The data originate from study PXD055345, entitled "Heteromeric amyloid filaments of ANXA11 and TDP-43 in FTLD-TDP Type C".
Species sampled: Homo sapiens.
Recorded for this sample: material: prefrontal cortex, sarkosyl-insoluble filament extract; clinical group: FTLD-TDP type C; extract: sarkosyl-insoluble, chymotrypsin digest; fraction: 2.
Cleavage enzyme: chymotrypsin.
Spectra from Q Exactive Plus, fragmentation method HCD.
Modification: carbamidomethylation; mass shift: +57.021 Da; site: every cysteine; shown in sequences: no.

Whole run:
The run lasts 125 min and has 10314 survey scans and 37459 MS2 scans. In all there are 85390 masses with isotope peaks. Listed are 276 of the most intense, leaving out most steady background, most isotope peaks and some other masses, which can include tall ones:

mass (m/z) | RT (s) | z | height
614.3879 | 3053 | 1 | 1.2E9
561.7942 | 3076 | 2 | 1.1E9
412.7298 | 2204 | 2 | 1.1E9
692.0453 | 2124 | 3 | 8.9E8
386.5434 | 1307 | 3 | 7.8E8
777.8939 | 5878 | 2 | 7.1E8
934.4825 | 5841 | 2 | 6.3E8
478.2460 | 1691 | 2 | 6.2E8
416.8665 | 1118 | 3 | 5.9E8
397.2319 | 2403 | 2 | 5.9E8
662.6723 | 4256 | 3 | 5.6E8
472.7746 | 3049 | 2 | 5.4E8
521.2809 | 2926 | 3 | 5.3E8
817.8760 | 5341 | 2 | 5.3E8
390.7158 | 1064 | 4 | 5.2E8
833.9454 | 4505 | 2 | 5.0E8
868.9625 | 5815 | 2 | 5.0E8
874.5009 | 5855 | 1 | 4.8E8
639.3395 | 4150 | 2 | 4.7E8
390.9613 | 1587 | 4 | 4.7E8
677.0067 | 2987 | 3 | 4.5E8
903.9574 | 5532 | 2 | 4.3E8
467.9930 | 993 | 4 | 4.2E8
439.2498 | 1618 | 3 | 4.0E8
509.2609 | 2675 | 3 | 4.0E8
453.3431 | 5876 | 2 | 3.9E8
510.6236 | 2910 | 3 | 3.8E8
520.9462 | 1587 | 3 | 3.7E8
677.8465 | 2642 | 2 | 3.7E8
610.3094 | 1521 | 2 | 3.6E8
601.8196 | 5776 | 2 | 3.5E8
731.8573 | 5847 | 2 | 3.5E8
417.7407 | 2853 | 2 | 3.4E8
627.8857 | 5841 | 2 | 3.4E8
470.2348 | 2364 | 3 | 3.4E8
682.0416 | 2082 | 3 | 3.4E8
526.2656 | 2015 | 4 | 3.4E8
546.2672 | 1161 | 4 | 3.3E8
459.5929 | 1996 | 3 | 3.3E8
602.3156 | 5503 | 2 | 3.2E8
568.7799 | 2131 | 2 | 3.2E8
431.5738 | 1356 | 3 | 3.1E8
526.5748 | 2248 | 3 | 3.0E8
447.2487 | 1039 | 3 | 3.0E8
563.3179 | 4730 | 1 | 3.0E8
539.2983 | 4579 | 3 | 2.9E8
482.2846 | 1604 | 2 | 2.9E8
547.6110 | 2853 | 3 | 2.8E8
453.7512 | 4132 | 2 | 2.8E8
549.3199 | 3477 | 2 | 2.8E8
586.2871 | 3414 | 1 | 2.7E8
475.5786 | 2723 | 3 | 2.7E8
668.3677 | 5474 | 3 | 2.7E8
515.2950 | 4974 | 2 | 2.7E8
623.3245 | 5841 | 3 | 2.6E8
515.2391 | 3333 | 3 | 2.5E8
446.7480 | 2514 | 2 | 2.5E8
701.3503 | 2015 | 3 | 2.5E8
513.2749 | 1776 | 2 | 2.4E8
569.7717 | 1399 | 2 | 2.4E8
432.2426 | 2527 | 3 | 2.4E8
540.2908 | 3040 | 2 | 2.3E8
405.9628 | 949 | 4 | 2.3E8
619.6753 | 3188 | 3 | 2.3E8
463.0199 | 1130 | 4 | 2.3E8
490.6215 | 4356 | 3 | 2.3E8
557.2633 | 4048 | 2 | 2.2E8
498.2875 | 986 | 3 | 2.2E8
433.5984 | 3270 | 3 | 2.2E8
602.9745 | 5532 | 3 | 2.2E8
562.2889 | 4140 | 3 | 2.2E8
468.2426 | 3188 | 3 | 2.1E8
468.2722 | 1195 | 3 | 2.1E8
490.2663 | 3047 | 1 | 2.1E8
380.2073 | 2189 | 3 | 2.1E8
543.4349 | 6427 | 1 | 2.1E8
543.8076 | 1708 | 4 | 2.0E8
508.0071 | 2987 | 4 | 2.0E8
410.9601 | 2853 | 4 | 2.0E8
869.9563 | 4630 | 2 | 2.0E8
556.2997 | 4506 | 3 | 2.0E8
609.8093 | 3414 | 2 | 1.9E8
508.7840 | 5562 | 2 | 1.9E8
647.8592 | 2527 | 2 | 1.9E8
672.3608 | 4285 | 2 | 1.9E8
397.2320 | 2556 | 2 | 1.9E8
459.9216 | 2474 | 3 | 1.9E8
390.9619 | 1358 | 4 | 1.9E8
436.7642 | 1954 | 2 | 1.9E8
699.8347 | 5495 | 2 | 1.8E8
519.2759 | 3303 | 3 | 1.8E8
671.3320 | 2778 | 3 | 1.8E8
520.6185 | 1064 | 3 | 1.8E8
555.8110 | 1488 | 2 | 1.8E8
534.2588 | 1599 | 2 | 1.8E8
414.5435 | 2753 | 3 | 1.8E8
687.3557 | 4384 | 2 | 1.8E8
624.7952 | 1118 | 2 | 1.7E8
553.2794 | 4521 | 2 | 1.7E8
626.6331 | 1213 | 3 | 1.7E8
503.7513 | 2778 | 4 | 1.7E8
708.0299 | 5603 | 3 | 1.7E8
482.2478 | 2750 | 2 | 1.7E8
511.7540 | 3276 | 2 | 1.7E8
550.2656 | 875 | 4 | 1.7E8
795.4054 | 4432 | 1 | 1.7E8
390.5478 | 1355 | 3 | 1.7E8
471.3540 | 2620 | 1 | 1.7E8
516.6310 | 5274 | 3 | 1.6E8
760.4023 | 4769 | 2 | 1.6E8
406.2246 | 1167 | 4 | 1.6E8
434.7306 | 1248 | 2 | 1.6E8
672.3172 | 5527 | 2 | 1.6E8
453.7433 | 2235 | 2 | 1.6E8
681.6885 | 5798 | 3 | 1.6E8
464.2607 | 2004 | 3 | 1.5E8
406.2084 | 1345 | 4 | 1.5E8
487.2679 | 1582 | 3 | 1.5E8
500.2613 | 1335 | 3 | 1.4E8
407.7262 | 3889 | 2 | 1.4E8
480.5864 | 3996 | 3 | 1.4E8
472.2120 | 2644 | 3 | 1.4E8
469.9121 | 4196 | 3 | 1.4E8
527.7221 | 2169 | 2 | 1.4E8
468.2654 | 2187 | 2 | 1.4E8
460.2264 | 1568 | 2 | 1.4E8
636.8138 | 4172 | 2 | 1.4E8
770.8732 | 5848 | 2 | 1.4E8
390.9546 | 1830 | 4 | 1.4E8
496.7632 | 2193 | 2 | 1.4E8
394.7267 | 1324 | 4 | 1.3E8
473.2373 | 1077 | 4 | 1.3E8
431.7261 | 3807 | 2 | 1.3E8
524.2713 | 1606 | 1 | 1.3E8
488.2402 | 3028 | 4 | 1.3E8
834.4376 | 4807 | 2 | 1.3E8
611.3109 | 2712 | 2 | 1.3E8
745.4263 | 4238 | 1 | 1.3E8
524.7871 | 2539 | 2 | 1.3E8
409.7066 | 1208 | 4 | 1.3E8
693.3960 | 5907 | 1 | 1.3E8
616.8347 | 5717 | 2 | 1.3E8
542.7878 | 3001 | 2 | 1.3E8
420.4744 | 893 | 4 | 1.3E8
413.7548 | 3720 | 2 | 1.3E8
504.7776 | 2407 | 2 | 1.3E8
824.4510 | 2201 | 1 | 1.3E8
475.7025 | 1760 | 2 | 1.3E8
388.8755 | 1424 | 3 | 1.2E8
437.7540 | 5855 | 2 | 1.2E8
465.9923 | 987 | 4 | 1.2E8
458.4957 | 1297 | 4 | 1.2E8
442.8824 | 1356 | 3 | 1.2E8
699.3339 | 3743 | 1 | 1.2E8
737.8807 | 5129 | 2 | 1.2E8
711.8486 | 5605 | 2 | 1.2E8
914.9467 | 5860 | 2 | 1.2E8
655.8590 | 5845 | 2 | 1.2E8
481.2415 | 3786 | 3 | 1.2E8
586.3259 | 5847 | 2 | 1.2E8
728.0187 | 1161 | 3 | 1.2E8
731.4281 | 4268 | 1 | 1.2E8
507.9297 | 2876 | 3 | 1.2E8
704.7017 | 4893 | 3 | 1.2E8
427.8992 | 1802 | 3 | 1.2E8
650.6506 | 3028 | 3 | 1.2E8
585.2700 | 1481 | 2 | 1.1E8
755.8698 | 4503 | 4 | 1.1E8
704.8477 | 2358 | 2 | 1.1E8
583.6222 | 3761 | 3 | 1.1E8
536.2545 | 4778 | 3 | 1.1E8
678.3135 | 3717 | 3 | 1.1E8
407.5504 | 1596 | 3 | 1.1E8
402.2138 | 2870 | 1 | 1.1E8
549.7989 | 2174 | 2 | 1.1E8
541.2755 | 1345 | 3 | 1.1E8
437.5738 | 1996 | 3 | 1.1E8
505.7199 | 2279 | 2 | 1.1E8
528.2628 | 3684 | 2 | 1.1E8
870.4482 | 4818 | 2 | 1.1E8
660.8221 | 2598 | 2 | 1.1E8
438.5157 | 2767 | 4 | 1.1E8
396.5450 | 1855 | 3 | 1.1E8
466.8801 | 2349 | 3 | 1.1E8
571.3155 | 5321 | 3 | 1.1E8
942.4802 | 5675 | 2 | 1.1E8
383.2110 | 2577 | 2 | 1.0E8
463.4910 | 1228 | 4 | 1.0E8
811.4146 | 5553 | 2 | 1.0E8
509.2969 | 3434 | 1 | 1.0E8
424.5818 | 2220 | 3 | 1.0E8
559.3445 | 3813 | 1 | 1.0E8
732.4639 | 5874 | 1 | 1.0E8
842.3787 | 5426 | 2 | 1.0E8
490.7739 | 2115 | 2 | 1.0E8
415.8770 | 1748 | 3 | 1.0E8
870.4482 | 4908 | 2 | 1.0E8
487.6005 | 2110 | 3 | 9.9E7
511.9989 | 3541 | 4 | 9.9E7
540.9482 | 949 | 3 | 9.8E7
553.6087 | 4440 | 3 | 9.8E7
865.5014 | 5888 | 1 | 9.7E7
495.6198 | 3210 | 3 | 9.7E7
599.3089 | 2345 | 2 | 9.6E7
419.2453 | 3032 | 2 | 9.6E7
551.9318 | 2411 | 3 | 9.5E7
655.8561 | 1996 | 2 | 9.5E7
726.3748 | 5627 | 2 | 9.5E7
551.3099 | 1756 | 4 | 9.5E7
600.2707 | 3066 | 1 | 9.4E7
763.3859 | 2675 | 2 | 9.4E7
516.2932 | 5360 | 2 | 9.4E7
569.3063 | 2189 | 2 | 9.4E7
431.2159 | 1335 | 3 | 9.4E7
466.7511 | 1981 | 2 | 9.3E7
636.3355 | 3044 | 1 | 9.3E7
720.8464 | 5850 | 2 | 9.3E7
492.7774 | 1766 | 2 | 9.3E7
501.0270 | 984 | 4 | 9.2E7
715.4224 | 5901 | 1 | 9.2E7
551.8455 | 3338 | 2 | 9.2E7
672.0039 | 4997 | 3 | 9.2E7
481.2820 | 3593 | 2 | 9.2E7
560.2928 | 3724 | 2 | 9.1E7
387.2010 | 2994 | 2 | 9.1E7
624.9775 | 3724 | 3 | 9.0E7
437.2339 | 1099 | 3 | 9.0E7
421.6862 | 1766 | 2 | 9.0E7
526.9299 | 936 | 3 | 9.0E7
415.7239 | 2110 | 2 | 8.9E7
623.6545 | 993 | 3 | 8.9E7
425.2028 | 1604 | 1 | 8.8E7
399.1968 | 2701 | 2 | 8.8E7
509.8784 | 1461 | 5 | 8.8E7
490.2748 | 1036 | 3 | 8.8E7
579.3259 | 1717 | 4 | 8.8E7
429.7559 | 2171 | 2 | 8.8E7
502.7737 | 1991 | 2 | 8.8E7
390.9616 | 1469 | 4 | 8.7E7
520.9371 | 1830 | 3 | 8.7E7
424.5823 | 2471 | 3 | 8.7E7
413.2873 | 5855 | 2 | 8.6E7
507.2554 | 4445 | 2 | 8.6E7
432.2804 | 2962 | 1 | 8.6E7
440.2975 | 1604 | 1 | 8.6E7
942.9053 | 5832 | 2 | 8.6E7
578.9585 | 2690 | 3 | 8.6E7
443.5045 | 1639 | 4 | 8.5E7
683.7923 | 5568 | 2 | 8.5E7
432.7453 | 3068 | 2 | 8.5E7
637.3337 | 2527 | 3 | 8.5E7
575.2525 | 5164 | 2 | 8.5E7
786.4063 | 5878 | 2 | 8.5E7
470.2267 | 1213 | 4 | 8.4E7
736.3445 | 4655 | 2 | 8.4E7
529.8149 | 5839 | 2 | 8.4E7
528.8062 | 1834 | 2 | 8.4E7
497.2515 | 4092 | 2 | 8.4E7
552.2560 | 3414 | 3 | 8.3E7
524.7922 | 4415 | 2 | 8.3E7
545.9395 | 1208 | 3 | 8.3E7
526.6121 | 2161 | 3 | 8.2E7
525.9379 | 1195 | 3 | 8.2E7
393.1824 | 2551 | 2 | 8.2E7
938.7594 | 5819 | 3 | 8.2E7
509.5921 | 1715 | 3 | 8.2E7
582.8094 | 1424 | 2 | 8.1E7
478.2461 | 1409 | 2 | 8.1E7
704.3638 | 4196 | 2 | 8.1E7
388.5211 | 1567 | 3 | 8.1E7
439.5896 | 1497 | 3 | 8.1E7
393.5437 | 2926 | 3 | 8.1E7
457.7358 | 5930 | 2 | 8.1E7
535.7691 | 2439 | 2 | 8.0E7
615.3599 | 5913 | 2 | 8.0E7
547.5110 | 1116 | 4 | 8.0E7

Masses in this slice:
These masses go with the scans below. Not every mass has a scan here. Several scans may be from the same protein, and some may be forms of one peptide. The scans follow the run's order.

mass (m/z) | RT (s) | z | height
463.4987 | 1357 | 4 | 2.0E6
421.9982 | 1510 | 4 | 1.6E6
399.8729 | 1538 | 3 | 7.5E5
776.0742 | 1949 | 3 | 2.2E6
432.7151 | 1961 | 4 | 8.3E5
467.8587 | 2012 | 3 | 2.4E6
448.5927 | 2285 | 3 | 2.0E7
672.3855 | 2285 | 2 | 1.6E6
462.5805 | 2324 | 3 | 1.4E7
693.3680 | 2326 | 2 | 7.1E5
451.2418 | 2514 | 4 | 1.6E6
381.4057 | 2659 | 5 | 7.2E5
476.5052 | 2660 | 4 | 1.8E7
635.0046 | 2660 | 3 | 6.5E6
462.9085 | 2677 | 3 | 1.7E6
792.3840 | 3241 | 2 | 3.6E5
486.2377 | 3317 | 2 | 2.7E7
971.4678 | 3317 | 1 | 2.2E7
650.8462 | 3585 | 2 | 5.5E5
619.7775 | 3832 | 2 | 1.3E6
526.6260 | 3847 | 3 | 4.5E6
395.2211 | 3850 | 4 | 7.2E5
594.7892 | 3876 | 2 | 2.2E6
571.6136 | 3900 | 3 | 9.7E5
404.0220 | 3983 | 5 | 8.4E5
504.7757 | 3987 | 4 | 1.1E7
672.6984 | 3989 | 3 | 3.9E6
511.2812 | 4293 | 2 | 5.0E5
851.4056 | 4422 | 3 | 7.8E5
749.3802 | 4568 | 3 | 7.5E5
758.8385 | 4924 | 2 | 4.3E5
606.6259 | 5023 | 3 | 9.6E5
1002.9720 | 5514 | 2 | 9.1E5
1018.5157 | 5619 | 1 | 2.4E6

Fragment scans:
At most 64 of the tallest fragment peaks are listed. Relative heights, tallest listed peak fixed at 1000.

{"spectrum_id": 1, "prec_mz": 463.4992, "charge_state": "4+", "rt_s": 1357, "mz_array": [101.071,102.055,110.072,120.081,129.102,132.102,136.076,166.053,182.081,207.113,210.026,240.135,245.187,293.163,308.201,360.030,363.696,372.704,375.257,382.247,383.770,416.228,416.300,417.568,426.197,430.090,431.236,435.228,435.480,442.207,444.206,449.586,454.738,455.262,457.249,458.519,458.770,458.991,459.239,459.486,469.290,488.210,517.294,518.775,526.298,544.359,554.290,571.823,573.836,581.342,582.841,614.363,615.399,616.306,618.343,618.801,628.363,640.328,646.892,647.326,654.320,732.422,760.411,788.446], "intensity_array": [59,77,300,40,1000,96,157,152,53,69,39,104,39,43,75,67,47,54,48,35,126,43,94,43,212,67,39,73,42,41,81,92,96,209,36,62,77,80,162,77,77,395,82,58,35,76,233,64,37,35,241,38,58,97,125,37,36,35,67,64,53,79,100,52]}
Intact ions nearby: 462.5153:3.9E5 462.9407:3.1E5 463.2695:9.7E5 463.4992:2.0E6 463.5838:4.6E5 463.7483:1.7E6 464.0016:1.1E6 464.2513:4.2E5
Marked peaks: y1 = 132.102, y3 = 416.300, y4 = 544.359, y5 = 615.399, y5++ = 308.201, y8++ = 518.775, y9++ = 554.290, y10++ = 618.343, y11+++ = 455.262, y14++++ = 431.236, b4 = 488.210, b5 = 616.306, b6++ = 372.704, b10++ = 618.801, b11++ = 654.320, b6-H2O++ = 363.696, a1 = 102.055, precursor-H2O++++ = 458.991, precursor-NH3++++ = 459.239, Imm-Q = 101.071, Imm-Y = 136.076, precursor-NH3++++ 13C = 459.486
Call: ERSDKKAYEEAQKRL 0.99

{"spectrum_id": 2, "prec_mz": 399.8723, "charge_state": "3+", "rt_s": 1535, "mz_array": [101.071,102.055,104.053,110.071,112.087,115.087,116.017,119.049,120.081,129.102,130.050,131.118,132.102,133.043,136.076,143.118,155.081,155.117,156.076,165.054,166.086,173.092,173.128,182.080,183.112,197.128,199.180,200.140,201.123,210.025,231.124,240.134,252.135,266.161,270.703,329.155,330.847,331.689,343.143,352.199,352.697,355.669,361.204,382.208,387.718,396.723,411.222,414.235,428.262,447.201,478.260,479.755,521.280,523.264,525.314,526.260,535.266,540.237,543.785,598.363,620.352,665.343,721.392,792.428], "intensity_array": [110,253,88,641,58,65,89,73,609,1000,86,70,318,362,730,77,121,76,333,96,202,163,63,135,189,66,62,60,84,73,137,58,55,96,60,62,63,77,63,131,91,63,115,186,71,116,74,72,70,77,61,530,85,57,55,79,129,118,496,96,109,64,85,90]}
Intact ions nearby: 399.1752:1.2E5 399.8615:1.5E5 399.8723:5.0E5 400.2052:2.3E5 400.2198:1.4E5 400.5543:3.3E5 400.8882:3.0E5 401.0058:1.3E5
Marked peaks: y1 = 132.102, y10++ = 535.266, b2 = 266.161, b5 = 521.280, b6 = 620.352, b7 = 721.392, b7++ = 361.204, b8 = 792.428, b8++ = 396.723, y10-H2O++ = 526.260, b7-H2O++ = 352.199, b8-H2O++ = 387.718, Imm-H = 110.071, Imm-C(cam) = 133.043
Call: KHPSAVTACNL 0.99

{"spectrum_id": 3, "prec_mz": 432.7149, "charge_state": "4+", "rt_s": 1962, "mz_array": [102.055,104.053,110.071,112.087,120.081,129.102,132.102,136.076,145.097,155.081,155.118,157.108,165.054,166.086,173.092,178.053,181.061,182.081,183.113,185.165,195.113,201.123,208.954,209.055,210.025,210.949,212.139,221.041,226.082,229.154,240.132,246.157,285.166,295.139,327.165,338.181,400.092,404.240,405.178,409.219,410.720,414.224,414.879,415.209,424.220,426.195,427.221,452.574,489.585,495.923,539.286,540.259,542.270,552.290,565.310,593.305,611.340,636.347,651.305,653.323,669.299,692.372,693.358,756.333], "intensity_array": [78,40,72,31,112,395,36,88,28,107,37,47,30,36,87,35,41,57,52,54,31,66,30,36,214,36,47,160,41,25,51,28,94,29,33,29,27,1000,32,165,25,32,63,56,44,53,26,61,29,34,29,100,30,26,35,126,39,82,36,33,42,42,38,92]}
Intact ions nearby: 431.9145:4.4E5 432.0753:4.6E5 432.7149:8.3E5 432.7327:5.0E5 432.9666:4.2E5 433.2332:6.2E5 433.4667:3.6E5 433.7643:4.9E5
Marked peaks: y1 = 182.081, y2 = 338.181, y3 = 409.219, y4 = 540.259, y5 = 669.299, y6 = 756.333, y10+++ = 414.879, y11+++ = 452.574, b2-H2O = 226.082, a1 = 102.055, Imm-M = 104.053, Imm-R-NH3 = 112.087, Imm-Y = 136.076
Call: ENELRTTKSEMARY 0.99

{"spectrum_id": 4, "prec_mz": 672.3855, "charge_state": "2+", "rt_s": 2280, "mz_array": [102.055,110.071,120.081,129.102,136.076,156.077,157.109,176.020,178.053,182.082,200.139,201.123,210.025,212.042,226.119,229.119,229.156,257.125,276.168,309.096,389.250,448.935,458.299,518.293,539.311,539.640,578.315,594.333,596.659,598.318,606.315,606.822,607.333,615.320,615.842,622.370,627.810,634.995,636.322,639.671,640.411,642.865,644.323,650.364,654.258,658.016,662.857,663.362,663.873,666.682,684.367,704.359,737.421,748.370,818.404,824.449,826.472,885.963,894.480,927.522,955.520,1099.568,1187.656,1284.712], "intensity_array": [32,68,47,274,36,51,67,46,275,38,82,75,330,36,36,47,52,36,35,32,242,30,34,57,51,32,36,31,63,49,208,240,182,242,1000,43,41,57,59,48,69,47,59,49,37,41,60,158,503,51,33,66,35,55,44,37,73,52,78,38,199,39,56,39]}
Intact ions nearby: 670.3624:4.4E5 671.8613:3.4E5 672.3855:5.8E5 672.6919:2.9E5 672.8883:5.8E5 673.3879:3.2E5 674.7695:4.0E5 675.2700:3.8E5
Marked peaks: y3 = 389.250, y4 = 518.293, y6 = 704.359, y10 = 1187.656, y10++ = 594.333, b5 = 640.411, b7 = 826.472, b8 = 955.520, b10-NH3++ = 598.318, a8 = 927.522, precursor-NH3++ = 663.873, Imm-E = 102.055
Call: RKLLEGEETRL 0.90

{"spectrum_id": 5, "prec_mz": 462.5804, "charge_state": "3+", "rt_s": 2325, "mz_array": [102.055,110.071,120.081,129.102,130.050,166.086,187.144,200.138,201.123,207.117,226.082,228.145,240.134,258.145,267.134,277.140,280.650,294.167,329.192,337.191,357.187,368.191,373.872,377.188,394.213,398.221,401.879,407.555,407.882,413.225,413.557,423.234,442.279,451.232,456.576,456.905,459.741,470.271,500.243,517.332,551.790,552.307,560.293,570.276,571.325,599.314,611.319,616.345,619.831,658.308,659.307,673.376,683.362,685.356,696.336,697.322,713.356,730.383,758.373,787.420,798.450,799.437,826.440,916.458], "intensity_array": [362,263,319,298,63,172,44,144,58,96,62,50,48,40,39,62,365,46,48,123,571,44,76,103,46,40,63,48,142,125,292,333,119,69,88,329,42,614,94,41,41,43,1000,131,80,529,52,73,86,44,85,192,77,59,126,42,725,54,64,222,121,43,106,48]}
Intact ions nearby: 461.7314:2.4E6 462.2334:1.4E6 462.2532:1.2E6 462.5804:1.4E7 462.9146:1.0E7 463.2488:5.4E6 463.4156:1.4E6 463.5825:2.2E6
Marked peaks: y1 = 166.086, y2 = 267.134, y3 = 423.234, y4 = 560.293, y4++ = 280.650, y5 = 673.376, y5++ = 337.191, y6 = 787.420, y6++ = 394.213, y7 = 916.458, b2 = 228.145, b3 = 357.187, b4 = 470.271, b5 = 599.314, b6 = 713.356, b7 = 826.440, b6-NH3 = 696.336, b9-NH3++ = 551.790, a3 = 329.192, a4 = 442.279, a6 = 685.356, a7 = 798.450, precursor-H2O+++ = 456.576, precursor-NH3+++ = 456.905, internal-HR = 294.167, Imm-E = 102.055, Imm-H = 110.071, Imm-F = 120.081
Call: RAEIENLHRTF 0.99

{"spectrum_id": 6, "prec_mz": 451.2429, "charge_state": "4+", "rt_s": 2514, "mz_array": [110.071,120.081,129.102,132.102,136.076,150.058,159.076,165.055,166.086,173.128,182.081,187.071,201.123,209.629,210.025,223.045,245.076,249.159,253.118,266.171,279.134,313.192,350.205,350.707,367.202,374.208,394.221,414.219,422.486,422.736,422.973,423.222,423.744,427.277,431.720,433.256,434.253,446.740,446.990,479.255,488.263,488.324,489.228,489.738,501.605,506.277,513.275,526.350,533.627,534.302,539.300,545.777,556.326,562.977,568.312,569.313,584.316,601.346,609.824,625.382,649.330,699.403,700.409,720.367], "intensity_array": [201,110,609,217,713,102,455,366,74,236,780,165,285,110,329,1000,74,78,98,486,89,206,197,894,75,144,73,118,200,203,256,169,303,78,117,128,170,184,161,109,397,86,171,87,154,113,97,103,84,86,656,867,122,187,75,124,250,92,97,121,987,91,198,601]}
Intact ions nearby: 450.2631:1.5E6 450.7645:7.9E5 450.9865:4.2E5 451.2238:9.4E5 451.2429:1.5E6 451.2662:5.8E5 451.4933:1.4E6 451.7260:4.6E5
Marked peaks: y1 = 132.102, y4++ = 266.171, y6++ = 374.208, y7++ = 423.744, y8++ = 488.263, y9++ = 545.777, y10++ = 609.824, y13+++ = 506.277, y14+++ = 539.300, y15+++ = 562.977, y15++++ = 422.486, b2 = 187.071, b5 = 513.275, b6 = 584.316, b8++ = 414.219, y3-NH3 = 427.277, y8-H2O++ = 479.255, a2 = 159.076, precursor-H2O++++ = 446.740, precursor-NH3++++ = 446.990, y15++++ 13C = 422.736
Call: DAVRAAKDEVSESRRL 0.99

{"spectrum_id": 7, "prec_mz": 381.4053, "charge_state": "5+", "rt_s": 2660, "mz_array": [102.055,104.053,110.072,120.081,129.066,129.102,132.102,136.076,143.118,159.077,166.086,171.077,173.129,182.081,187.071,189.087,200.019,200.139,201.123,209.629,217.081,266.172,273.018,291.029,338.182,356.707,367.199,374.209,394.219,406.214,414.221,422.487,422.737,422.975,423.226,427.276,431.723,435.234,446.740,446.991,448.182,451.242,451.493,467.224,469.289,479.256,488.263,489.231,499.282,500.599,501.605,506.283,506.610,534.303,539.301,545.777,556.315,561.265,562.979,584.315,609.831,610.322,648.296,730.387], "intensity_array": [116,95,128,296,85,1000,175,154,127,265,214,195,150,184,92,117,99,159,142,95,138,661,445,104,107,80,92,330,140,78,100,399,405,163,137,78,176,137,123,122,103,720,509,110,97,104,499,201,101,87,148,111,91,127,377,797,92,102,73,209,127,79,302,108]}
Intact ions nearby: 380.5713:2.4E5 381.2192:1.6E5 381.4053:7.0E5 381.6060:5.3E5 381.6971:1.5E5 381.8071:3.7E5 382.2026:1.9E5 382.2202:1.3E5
Against scan 6, this peptide measures about 101.05 Da heavier. Recurring here: scan 6's y4++, y6++, y8++, y9++, y10++, y13+++, y14+++ and y15+++.
Marked peaks: y1 = 132.102, y4++ = 266.172, y6++ = 374.209, y8++ = 488.263, y9++ = 545.777, y10++ = 609.831, y13+++ = 506.283, y14+++ = 539.301, y15+++ = 562.979, b2 = 217.081, y3-NH3 = 427.276, y6-NH3 = 730.387, y8-H2O++ = 479.256, a2 = 189.087, Imm-E = 102.055
Call: TDAVRAAKDEVSESRRL 0.99

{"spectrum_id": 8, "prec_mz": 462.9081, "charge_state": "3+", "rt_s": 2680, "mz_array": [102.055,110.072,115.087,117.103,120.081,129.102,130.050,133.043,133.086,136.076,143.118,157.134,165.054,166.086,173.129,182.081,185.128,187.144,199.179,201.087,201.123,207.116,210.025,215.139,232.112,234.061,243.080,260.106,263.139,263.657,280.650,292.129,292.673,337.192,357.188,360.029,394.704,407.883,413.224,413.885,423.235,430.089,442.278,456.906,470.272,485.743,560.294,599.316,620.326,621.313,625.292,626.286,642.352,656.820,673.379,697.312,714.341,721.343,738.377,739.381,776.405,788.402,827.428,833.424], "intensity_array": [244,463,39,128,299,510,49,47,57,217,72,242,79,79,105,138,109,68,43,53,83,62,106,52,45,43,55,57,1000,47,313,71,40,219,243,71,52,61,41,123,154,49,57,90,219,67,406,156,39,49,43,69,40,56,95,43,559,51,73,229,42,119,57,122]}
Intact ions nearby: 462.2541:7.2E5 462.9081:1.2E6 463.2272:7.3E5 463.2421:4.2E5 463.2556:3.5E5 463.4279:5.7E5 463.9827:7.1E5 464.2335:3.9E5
Against scan 5, this peptide measures about 0.98 Da heavier. Shared peaks include scan 5's b4, b5, y1, y3, y4, y4++, y5 and y5++. Moved by the same mass, divided by the ion's charge: that scan's b6 to 714.341, b7 to 827.428, y6 to 788.402, y6++ to 394.704.
Marked peaks: y1 = 166.086, y3 = 423.235, y4 = 560.294, y4++ = 280.650, y5 = 673.379, y5++ = 337.192, y6 = 788.402, y6++ = 394.704, b3 = 357.188, b4 = 470.272, b5 = 599.316, b6 = 714.341, b7 = 827.428, b6-NH3 = 697.312, a4 = 442.278, precursor-H2O+++ = 456.906, internal-AE = 201.087, Imm-E = 102.055, Imm-H = 110.072, Imm-F = 120.081
Call: RAEIEN[Deamidated]LHRTF 0.99

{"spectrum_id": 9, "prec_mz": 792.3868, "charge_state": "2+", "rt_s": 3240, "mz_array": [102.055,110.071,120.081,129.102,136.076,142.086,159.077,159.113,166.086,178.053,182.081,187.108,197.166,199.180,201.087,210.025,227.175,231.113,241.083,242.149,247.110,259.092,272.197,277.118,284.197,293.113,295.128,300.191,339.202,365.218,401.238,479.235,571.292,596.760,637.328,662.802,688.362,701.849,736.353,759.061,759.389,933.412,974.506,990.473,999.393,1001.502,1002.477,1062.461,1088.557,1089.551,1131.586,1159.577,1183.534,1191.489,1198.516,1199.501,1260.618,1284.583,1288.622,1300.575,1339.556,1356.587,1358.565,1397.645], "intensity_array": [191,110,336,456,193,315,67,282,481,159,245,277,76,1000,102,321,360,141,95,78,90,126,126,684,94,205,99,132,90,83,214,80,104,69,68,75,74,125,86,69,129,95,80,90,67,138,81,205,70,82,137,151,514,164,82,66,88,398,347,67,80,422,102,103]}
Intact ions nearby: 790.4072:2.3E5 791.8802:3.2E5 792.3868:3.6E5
Marked peaks: y1 = 166.086, y2 = 295.128, y10 = 1198.516, y12 = 1356.587, b2 = 227.175, b3 = 284.197, b9 = 1001.502, b10 = 1088.557, b11 = 1159.577, b12 = 1288.622, y2-H2O = 277.118, y12-NH3 = 1339.556, b11-H2O++ = 571.292, a2 = 199.180, a11 = 1131.586, Imm-E = 102.055, Imm-F = 120.081, b10 13C = 1089.551
Call: LIGTAQRCTSAEEF at M+1 0.90

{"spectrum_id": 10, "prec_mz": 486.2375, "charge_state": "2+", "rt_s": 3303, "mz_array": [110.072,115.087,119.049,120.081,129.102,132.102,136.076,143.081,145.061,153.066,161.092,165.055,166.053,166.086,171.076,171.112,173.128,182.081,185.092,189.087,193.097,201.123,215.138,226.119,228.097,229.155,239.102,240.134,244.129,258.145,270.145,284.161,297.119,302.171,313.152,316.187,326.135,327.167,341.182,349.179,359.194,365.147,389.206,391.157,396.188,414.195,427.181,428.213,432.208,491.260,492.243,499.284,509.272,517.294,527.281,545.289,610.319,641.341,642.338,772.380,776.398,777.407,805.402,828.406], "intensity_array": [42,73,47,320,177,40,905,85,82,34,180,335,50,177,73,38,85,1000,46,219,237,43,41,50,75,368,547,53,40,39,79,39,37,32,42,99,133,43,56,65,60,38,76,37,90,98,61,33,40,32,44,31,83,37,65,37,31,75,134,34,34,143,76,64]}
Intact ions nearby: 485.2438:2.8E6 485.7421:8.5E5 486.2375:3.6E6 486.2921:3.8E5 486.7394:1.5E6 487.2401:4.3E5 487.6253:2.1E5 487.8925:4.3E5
Marked peaks: y1 = 182.081, y2 = 239.102, y3 = 326.135, y4 = 427.181, b2 = 189.087, b5 = 432.208, b6 = 545.289, b2-H2O = 171.076, b3-H2O = 270.145, b4-H2O = 327.167, b5-H2O = 414.195, b6-H2O = 527.281, b9-H2O = 772.380, a2 = 161.092, a6 = 517.294, internal-GS = 145.061, internal-SI-CO = 173.128, internal-SI = 201.123, internal-IT = 215.138, internal-SVG-H2O = 226.119, internal-GSI-H2O = 240.134, internal-SVG = 244.129, internal-GSI = 258.145, internal-SIT-H2O = 284.161, internal-SIT = 302.171, internal-GSIT = 359.194, Imm-Y = 136.076
Call: TSVGSITSGY 0.99

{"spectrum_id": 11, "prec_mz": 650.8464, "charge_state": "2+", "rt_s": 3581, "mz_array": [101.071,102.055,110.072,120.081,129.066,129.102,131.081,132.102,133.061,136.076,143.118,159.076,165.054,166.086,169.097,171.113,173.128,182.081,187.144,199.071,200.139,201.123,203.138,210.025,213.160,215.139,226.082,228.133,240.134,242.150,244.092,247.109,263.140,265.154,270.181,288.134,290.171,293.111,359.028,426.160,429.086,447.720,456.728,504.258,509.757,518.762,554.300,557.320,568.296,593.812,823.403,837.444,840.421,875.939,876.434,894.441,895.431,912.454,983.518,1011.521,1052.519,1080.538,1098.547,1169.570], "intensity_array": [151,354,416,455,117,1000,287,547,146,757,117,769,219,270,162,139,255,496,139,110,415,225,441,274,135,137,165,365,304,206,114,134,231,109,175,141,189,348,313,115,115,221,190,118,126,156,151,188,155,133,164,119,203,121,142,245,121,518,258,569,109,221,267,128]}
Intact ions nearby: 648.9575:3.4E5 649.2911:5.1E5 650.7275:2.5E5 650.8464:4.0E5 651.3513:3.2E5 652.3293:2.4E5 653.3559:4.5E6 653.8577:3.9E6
Marked peaks: y1 = 132.102, y2 = 203.138, y3 = 290.171, b2 = 244.092, b9 = 912.454, b9++ = 456.728, b10 = 1011.521, b11 = 1098.547, b12 = 1169.570, b2-H2O = 226.082, b4-H2O = 426.160, b8-H2O = 823.403, b9-H2O = 894.441, b9-NH3 = 895.431, b9-H2O++ = 447.720, b11-H2O = 1080.538, a1 = 102.055, a10 = 983.518, internal-AAV = 242.150
Call: ENEAVRAAAVSAL 0.90

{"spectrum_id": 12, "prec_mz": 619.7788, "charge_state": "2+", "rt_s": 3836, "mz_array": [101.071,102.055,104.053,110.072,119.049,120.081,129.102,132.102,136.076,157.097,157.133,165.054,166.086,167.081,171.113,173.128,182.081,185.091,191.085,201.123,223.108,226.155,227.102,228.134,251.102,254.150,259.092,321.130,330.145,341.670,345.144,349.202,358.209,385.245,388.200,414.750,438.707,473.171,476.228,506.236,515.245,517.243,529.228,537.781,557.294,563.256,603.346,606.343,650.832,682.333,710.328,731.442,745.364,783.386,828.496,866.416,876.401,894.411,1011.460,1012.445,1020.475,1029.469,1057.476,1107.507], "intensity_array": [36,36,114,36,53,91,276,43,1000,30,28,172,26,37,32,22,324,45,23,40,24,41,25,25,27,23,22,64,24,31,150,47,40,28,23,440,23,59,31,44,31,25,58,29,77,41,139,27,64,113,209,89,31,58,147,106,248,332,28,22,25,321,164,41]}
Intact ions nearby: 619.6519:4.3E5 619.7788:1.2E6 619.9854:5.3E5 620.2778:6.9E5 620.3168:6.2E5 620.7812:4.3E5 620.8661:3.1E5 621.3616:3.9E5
Marked peaks: y1 = 182.081, y2 = 345.144, y4 = 529.228, y8 = 1020.475, y9 = 1107.507, b4 = 476.228, b5 = 563.256, b6 = 710.328, b8 = 894.411, b9 = 1057.476, b8-H2O = 876.401, b8-H2O++ = 438.707, a2 = 191.085, a6 = 682.333, a8 = 866.416, internal-PS-CO = 157.097, internal-PS-H2O = 167.081, internal-PS = 185.091, internal-SY-CO = 223.108, internal-SY = 251.102, Imm-M = 104.053, Imm-F = 120.081, Imm-Y = 136.076
Call: MSTRSFPSYY 0.99

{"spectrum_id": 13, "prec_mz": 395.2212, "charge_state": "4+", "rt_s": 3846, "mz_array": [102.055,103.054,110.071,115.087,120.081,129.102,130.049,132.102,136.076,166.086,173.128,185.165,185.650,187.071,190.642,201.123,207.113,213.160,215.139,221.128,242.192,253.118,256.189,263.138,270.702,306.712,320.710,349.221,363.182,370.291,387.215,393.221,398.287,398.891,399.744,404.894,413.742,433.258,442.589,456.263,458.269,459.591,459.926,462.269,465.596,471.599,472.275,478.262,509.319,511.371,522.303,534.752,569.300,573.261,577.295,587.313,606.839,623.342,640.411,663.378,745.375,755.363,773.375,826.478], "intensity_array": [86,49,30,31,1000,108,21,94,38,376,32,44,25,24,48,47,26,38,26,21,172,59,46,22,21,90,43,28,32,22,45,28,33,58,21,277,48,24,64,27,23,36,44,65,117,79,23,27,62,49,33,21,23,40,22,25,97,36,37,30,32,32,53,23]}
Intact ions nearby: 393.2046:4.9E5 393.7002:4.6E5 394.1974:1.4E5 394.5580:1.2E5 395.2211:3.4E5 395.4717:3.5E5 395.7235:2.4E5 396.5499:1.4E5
Marked peaks: y1 = 166.086, y2 = 253.118, y4 = 522.303, b3 = 398.287, b4 = 511.371, b4++ = 256.189, b5 = 640.411, b5++ = 320.710, b6++ = 349.221, b7 = 826.478, b7++ = 413.742, b8++ = 478.262, b10++ = 606.839, b10+++ = 404.894, b11++ = 663.378, b11+++ = 442.589, b12+++ = 471.599, b3-H2O++ = 190.642, a3 = 370.291, internal-LS-CO = 173.128, internal-EG = 187.071, internal-LS = 201.123, internal-TRLS = 458.269, Imm-E = 102.055, Imm-F = 120.081
Call: RKLLEGEETRLSF 0.99

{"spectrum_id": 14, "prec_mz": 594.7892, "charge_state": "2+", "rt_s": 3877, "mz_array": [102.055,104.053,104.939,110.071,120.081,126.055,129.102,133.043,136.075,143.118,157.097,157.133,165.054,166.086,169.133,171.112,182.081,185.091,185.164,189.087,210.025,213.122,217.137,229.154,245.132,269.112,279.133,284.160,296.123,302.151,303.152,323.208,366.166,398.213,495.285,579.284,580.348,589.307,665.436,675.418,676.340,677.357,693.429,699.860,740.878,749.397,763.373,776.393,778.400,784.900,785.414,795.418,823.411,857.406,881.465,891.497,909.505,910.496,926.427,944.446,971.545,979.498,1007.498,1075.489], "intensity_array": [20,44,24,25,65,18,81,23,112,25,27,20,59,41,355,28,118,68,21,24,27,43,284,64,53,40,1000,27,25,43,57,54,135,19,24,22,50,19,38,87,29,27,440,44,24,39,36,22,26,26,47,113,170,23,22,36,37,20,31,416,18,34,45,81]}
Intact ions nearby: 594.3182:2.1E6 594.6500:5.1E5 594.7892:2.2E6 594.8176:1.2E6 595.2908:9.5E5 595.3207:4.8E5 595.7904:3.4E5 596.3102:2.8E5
Marked peaks: y1 = 182.081, y2 = 269.112, y3 = 366.166, y7 = 857.406, y8 = 944.446, y9 = 1075.489, b2 = 245.132, b5 = 589.307, b6 = 676.340, b7 = 823.411, b9 = 1007.498, y8-H2O = 926.427, a2 = 217.137, a7 = 795.418, a9 = 979.498, Imm-M = 104.053, Imm-F = 120.081, Imm-Y = 136.075
Call: LMSTRSFPSY 0.99

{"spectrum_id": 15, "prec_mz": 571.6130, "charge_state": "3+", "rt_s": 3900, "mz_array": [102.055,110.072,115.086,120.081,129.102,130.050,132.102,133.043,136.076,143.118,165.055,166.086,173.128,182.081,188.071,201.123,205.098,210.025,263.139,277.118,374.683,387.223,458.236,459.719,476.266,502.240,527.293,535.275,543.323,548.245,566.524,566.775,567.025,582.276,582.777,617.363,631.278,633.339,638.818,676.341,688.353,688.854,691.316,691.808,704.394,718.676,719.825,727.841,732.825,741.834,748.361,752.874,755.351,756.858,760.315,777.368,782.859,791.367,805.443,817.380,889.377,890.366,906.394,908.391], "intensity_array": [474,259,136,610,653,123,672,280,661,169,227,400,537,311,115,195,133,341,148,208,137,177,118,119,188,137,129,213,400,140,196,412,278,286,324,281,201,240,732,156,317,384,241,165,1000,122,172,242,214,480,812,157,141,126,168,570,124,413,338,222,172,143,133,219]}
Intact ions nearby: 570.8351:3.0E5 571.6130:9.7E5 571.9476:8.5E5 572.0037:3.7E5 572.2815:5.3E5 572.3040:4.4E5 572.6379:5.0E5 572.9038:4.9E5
Marked peaks: y1 = 132.102, y5 = 617.363, y6 = 704.394, y7 = 805.443, y12++ = 756.858, b2 = 201.123, b5 = 633.339, b6 = 748.361, b6++ = 374.683, b7 = 908.391, b11++ = 691.316, b12++ = 741.834, b13++ = 791.367, b12-H2O++ = 732.825, b13-NH3++ = 782.859, a2 = 173.128, internal-RFED = 548.245, Imm-E = 102.055, Imm-F = 120.081, Imm-C(cam) = 133.043
Call: SIRFEDCTSERTVL 0.99

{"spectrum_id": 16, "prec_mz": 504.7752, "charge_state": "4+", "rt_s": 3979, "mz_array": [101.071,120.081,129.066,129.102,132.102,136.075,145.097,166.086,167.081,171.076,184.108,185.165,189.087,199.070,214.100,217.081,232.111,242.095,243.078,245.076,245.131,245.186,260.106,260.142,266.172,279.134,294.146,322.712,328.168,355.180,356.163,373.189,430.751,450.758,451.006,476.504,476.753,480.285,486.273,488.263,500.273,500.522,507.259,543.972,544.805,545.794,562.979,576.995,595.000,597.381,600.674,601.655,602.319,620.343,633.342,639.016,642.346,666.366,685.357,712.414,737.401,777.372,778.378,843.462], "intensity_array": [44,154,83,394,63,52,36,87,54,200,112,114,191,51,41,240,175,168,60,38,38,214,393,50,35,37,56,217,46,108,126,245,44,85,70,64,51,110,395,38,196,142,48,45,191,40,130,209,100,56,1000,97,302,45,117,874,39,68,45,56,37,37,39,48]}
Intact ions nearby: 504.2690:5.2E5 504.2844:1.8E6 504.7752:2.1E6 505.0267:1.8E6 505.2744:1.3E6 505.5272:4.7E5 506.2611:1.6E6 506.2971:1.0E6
Relative to scan 7, the neutral mass is about 113.08 Da heavier. Shared peaks include that scan's b2 and y1. Moved by the same mass, divided by the ion's charge: that scan's y4++ to 322.712 (y5++ here), y6++ to 430.751 (y7++ here), y8++ to 544.805 (y9++ here), y9++ to 602.319 (y10++ here), y10++ to 666.366 (y11++ here).
Marked peaks: y1 = 132.102, y2 = 245.186, y5++ = 322.712, y7++ = 430.751, y8++ = 480.285, y9++ = 544.805, y10++ = 602.319, y11++ = 666.366, y13++ = 737.401, y14+++ = 543.972, y15+++ = 576.995, y16+++ = 600.674, y16++++ = 450.758, y17+++ = 639.016, b2 = 217.081, b7 = 685.357, y7-NH3 = 843.462, b2-H2O = 199.070, a2 = 189.087, precursor-H2O++++ = 500.273, precursor-NH3++++ = 500.522, internal-DE = 245.076, y16++++ 13C = 451.006
Call: TDAVRAAKDEVSESRRLL 0.99

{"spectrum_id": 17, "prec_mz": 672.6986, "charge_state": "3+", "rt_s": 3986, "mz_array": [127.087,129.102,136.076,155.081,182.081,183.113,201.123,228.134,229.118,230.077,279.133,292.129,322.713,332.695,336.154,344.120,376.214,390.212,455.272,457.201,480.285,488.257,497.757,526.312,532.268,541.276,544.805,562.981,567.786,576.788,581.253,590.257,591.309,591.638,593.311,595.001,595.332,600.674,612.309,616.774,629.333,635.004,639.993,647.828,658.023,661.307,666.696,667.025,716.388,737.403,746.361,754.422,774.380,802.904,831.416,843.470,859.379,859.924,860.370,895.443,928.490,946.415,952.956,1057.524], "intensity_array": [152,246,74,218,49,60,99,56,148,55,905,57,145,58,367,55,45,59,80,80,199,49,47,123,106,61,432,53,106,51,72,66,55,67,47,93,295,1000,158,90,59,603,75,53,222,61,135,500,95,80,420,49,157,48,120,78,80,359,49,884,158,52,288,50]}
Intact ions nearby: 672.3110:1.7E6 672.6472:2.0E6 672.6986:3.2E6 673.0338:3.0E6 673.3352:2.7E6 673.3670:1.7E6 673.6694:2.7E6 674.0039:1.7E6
The same neutral mass as scan 16, in a different charge state and at about the same time. Shared peaks include scan 16's y5++, y8++, y9++, y13++ and y16+++.
Marked peaks: y5++ = 322.713, y8++ = 480.285, y9++ = 544.805, y13++ = 737.403, y16+++ = 600.674, b9 = 928.490, b10 = 1057.524, y7-NH3 = 843.470, y10-H2O++ = 593.311, precursor-H2O+++ = 666.696, precursor-NH3+++ = 667.025
Call: TDAVRAAKDEVSESRRLL 0.60; or another sequence or form 0.40

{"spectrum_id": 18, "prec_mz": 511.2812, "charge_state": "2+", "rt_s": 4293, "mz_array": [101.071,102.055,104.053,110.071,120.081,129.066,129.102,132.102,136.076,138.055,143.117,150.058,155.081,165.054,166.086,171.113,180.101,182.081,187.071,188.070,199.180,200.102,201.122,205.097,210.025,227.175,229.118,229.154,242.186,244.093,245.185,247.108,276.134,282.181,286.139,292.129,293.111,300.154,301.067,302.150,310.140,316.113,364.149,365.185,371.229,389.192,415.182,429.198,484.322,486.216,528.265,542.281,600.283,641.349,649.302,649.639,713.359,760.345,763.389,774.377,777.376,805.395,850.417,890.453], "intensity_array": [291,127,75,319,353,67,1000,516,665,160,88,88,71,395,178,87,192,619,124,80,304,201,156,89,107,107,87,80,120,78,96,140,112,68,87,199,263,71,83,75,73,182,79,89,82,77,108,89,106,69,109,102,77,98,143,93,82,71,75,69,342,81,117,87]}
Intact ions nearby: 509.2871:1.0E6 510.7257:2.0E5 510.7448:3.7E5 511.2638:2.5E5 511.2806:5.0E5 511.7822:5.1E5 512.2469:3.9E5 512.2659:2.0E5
Marked peaks: y1 = 132.102, y2 = 245.185, b2 = 242.186, b3 = 371.229, b6 = 777.376, b6++ = 389.192, b7 = 890.453, y2-H2O = 227.175, b6-NH3 = 760.345, Imm-Q = 101.071, Imm-E = 102.055, Imm-Y = 136.076
Call: LKEYQDLL 0.50; or another sequence or form 0.50

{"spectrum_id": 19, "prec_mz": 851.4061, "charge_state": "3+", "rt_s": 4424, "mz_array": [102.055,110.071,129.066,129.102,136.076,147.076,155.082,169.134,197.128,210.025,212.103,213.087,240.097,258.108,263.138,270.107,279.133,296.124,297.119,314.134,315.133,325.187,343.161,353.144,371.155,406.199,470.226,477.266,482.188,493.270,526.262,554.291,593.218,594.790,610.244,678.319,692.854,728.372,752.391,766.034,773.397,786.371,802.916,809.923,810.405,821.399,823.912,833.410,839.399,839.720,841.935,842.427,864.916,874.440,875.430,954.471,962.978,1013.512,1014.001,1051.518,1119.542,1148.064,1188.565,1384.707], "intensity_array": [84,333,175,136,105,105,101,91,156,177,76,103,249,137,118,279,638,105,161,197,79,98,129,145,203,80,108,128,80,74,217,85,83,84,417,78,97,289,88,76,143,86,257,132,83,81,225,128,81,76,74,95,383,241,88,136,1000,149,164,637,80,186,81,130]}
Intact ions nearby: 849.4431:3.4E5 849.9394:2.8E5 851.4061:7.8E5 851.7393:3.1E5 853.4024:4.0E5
Marked peaks: y2 = 279.133, y6 = 786.371, y8 = 954.471, y9 = 1051.518, y9++ = 526.262, y10 = 1188.565, y10++ = 594.790, y12 = 1384.707, y12++ = 692.854, y13++ = 728.372, y15++ = 821.399, y16++ = 864.916, y18++ = 962.978, y19++ = 1013.512, y21++ = 1119.542, y22++ = 1148.064, b2 = 258.108, b3 = 315.133, y7-H2O = 839.399, b2-H2O = 240.097, b3-H2O = 297.119, b6-H2O = 610.244, a1 = 102.055, internal-GP = 155.082, internal-PV-CO = 169.134, internal-PV = 197.128, internal-PD = 213.087, internal-GPD = 270.107, internal-PDT-H2O = 296.124, internal-PDT = 314.134, internal-GPDT = 371.155, internal-PVSAD = 470.226, Imm-H = 110.071, Imm-Y = 136.076
Call: EQGPDTPVSADAPVHPPALEQHPY 0.99

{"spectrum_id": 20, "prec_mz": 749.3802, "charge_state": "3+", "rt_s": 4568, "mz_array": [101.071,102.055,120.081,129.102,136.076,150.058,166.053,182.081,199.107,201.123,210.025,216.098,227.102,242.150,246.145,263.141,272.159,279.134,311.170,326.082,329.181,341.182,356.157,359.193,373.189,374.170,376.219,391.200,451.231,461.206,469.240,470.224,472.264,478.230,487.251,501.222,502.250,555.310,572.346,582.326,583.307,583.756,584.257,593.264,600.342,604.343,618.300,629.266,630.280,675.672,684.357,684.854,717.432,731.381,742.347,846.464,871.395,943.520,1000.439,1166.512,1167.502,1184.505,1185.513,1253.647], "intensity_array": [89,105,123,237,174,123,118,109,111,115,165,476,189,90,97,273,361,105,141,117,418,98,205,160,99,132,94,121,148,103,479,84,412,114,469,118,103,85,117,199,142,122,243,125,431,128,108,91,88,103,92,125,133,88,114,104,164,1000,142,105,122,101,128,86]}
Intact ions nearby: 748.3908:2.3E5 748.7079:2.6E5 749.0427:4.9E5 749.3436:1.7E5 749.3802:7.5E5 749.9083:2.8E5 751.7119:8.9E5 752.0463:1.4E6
Marked peaks: y5 = 604.343, y6 = 717.432, y7 = 846.464, y8 = 943.520, y8++ = 472.264, b5 = 629.266, b6 = 742.347, b7 = 871.395, b8 = 1000.439, y2-H2O = 201.123, b10-H2O = 1184.505, b10-NH3 = 1185.513, b10-NH3++ = 593.264, internal-ELEE = 501.222, Imm-Q = 101.071, Imm-E = 102.055, Imm-Y = 136.076
Call: AYQHELEETTVPEIQRTSL at M+2 0.90

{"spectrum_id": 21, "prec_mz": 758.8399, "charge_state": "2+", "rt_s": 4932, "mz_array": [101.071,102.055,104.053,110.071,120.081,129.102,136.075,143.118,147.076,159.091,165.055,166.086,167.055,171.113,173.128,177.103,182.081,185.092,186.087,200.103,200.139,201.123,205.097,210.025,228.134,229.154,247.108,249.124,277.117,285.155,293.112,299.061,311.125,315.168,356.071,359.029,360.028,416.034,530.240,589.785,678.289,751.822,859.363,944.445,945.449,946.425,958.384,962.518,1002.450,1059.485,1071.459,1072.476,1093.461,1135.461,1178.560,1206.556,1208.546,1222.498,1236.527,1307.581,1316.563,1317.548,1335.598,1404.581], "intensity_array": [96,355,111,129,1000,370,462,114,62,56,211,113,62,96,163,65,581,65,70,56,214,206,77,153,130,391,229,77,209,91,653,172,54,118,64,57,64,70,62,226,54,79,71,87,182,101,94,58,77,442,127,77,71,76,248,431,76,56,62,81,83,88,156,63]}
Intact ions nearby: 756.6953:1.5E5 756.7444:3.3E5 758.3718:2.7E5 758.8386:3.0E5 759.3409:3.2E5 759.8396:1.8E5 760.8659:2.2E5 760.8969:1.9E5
Marked peaks: y1 = 182.081, y2 = 311.125, y8 = 958.384, y9 = 1071.459, y11 = 1316.563, b2 = 201.123, b3 = 315.168, b8 = 945.449, b9 = 1002.450, b10 = 1059.485, b10++ = 530.240, b11 = 1206.556, b12 = 1335.598, y2-H2O = 293.112, a2 = 173.128, a11 = 1178.560, internal-GF-CO = 177.103, internal-GF = 205.097, internal-FE-CO = 249.124, internal-FE = 277.117, Imm-E = 102.055, Imm-M = 104.053, Imm-F = 120.081, Imm-Y = 136.075
Call: LSNMLRDDGGFEY 0.99

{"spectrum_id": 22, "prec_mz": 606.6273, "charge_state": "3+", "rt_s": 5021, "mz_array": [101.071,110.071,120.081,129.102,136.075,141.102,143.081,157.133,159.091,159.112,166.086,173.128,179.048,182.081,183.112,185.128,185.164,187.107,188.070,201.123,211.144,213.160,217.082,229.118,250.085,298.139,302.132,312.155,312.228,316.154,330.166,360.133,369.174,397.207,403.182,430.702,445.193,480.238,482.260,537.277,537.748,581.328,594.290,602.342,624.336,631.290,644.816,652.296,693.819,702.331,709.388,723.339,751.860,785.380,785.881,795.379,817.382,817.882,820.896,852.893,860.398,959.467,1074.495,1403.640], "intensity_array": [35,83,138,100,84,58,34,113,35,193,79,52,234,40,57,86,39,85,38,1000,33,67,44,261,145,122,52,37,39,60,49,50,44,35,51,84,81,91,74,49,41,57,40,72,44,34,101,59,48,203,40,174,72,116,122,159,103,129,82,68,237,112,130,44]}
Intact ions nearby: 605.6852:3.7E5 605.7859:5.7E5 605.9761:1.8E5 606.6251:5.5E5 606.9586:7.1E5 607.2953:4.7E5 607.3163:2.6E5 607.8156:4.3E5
Marked peaks: y1 = 166.086, y4 = 537.277, y5 = 652.296, y6 = 723.339, y7 = 860.398, y7++ = 430.702, y8 = 959.467, y8++ = 480.238, y9 = 1074.495, y9++ = 537.748, y10++ = 594.290, y11++ = 644.816, y12 = 1403.640, y12++ = 702.331, y13++ = 751.860, y14++ = 795.379, b2 = 229.118, b3 = 316.154, b6 = 631.290, y12-NH3++ = 693.819, b3-H2O = 298.139, b4-H2O = 397.207, b15-H2O++ = 817.882, a2 = 201.123, internal-SV-CO = 159.112, internal-SV = 187.107, internal-DT = 217.082, internal-SVD = 302.132, internal-DTL-H2O = 312.155, internal-DTL = 330.166, internal-SVDT = 403.182, internal-DTLD = 445.193, Imm-H = 110.071, Imm-F = 120.081
Call: DLSVDTLDVHADRNTF 0.99

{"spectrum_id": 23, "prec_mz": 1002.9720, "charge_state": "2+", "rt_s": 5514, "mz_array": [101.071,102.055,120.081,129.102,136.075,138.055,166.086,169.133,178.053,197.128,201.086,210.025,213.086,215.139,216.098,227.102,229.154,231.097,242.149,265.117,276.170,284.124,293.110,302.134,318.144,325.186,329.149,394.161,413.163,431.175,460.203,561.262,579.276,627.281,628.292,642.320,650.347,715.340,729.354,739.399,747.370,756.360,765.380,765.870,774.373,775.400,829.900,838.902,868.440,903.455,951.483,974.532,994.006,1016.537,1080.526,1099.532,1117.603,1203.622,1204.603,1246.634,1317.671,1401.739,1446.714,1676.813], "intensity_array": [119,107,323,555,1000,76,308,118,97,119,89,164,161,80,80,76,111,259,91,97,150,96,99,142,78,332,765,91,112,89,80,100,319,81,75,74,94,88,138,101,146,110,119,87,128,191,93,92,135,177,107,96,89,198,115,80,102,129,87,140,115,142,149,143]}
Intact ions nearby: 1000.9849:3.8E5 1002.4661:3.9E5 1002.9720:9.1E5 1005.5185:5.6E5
Marked peaks: y1 = 166.086, y2 = 329.149, b2 = 276.170, b5 = 579.276, b7 = 775.400, b8 = 903.455, b9 = 1016.537, b10 = 1117.603, b11 = 1246.634, b12 = 1317.671, b13 = 1446.714, b14++ = 774.373, b15 = 1676.813, b15++ = 838.902, b5-H2O = 561.262, b13-NH3++ = 715.340, b14-H2O++ = 765.380, b14-NH3++ = 765.870, b15-H2O++ = 829.900, internal-PV-CO = 169.133, internal-PV = 197.128, internal-EA = 201.086, internal-TE-H2O = 213.086, internal-LT = 215.139, internal-EP = 227.102, internal-TE = 231.097, internal-QL = 242.149, internal-TEA-H2O = 284.124, internal-TEA = 302.134, internal-PVQ = 325.186, internal-TEY = 394.161, internal-TEAE = 431.175, Imm-Q = 101.071, Imm-E = 102.055, Imm-F = 120.081, Imm-Y = 136.075
Call: FKSSEPVQLTEAETEYF 0.99

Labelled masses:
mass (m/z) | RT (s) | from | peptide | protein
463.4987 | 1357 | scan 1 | ERSDKKAYEEAQKRL | DHX16
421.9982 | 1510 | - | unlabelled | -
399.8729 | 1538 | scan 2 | KHPSAVTACNL | COPG2 (or a close relative)
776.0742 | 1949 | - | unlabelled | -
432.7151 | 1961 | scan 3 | ENELRTTKSEMARY | NEFL
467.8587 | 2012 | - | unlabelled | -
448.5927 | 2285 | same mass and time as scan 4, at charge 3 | RKLLEGEETRL | NEFL
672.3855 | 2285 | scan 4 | RKLLEGEETRL | NEFL
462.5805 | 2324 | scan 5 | RAEIENLHRTF | MOG
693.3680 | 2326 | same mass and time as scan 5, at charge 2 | RAEIENLHRTF | MOG
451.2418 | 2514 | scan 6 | DAVRAAKDEVSESRRL | NEFL
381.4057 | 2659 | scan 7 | TDAVRAAKDEVSESRRL | NEFL
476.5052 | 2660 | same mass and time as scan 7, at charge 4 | TDAVRAAKDEVSESRRL | NEFL
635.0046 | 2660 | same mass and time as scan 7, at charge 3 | TDAVRAAKDEVSESRRL | NEFL
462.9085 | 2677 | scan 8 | RAEIEN[Deamidated]LHRTF | MOG
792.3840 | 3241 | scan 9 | LIGTAQRCTSAEEF at M+1 | DHX16
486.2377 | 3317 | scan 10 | TSVGSITSGY | NEFL
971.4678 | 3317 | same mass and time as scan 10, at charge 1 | TSVGSITSGY | NEFL
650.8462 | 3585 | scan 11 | ENEAVRAAAVSAL | COPG2
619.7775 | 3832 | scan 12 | MSTRSFPSYY | NEFL
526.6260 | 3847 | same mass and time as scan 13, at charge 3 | RKLLEGEETRLSF | NEFL
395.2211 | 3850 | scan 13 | RKLLEGEETRLSF | NEFL
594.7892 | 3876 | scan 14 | LMSTRSFPSY | NEFL
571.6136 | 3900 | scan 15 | SIRFEDCTSERTVL | DHX16
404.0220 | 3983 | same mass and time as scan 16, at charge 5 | TDAVRAAKDEVSESRRLL | NEFL
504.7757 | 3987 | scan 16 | TDAVRAAKDEVSESRRLL | NEFL
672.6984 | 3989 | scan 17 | TDAVRAAKDEVSESRRLL (uncertain) | NEFL, if the peptide is right
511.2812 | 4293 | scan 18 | LKEYQDLL (only a guess) | NEFL, if the peptide is right
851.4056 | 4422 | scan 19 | EQGPDTPVSADAPVHPPALEQHPY | AMPD2
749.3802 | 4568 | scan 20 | AYQHELEETTVPEIQRTSL at M+2 | DHX16
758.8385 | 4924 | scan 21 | LSNMLRDDGGFEY | COPG2
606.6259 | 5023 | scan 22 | DLSVDTLDVHADRNTF | AMPD2
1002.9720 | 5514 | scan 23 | FKSSEPVQLTEAETEYF | COPG2
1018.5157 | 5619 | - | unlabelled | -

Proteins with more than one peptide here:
- Scans 1, 9, 15 and 20: 4 peptides of Pre-mRNA-splicing factor ATP-dependent RNA helicase DHX16 (DHX16, O60231). These scans cover residues 30-43, 198-212, 480-493 and 742-760 of its 1041 residues.
- Scans 2, 11, 21 and 23: 4 peptides of Coatomer subunit gamma-2 (COPG2, Q9UBF2). These scans cover residues 317-327, 401-413, 483-495 and 628-644 of its 871 residues. 1 of the peptides could also come from a close relative.
- Scans 3, 4, 6, 7, 10, 12, 13, 14 and 16: 9 peptides of Neurofilament light polypeptide (NEFL, P07196). These scans cover residues 295-312, 355-368, 390-412 and 433-443 of its 543 residues. Scans 17 and 18 may belong here too.
- Scans 19 and 22: 2 peptides of AMP deaminase 2 (AMPD2, Q01433). These scans cover residues 230-253 and 415-430 of its 825 residues.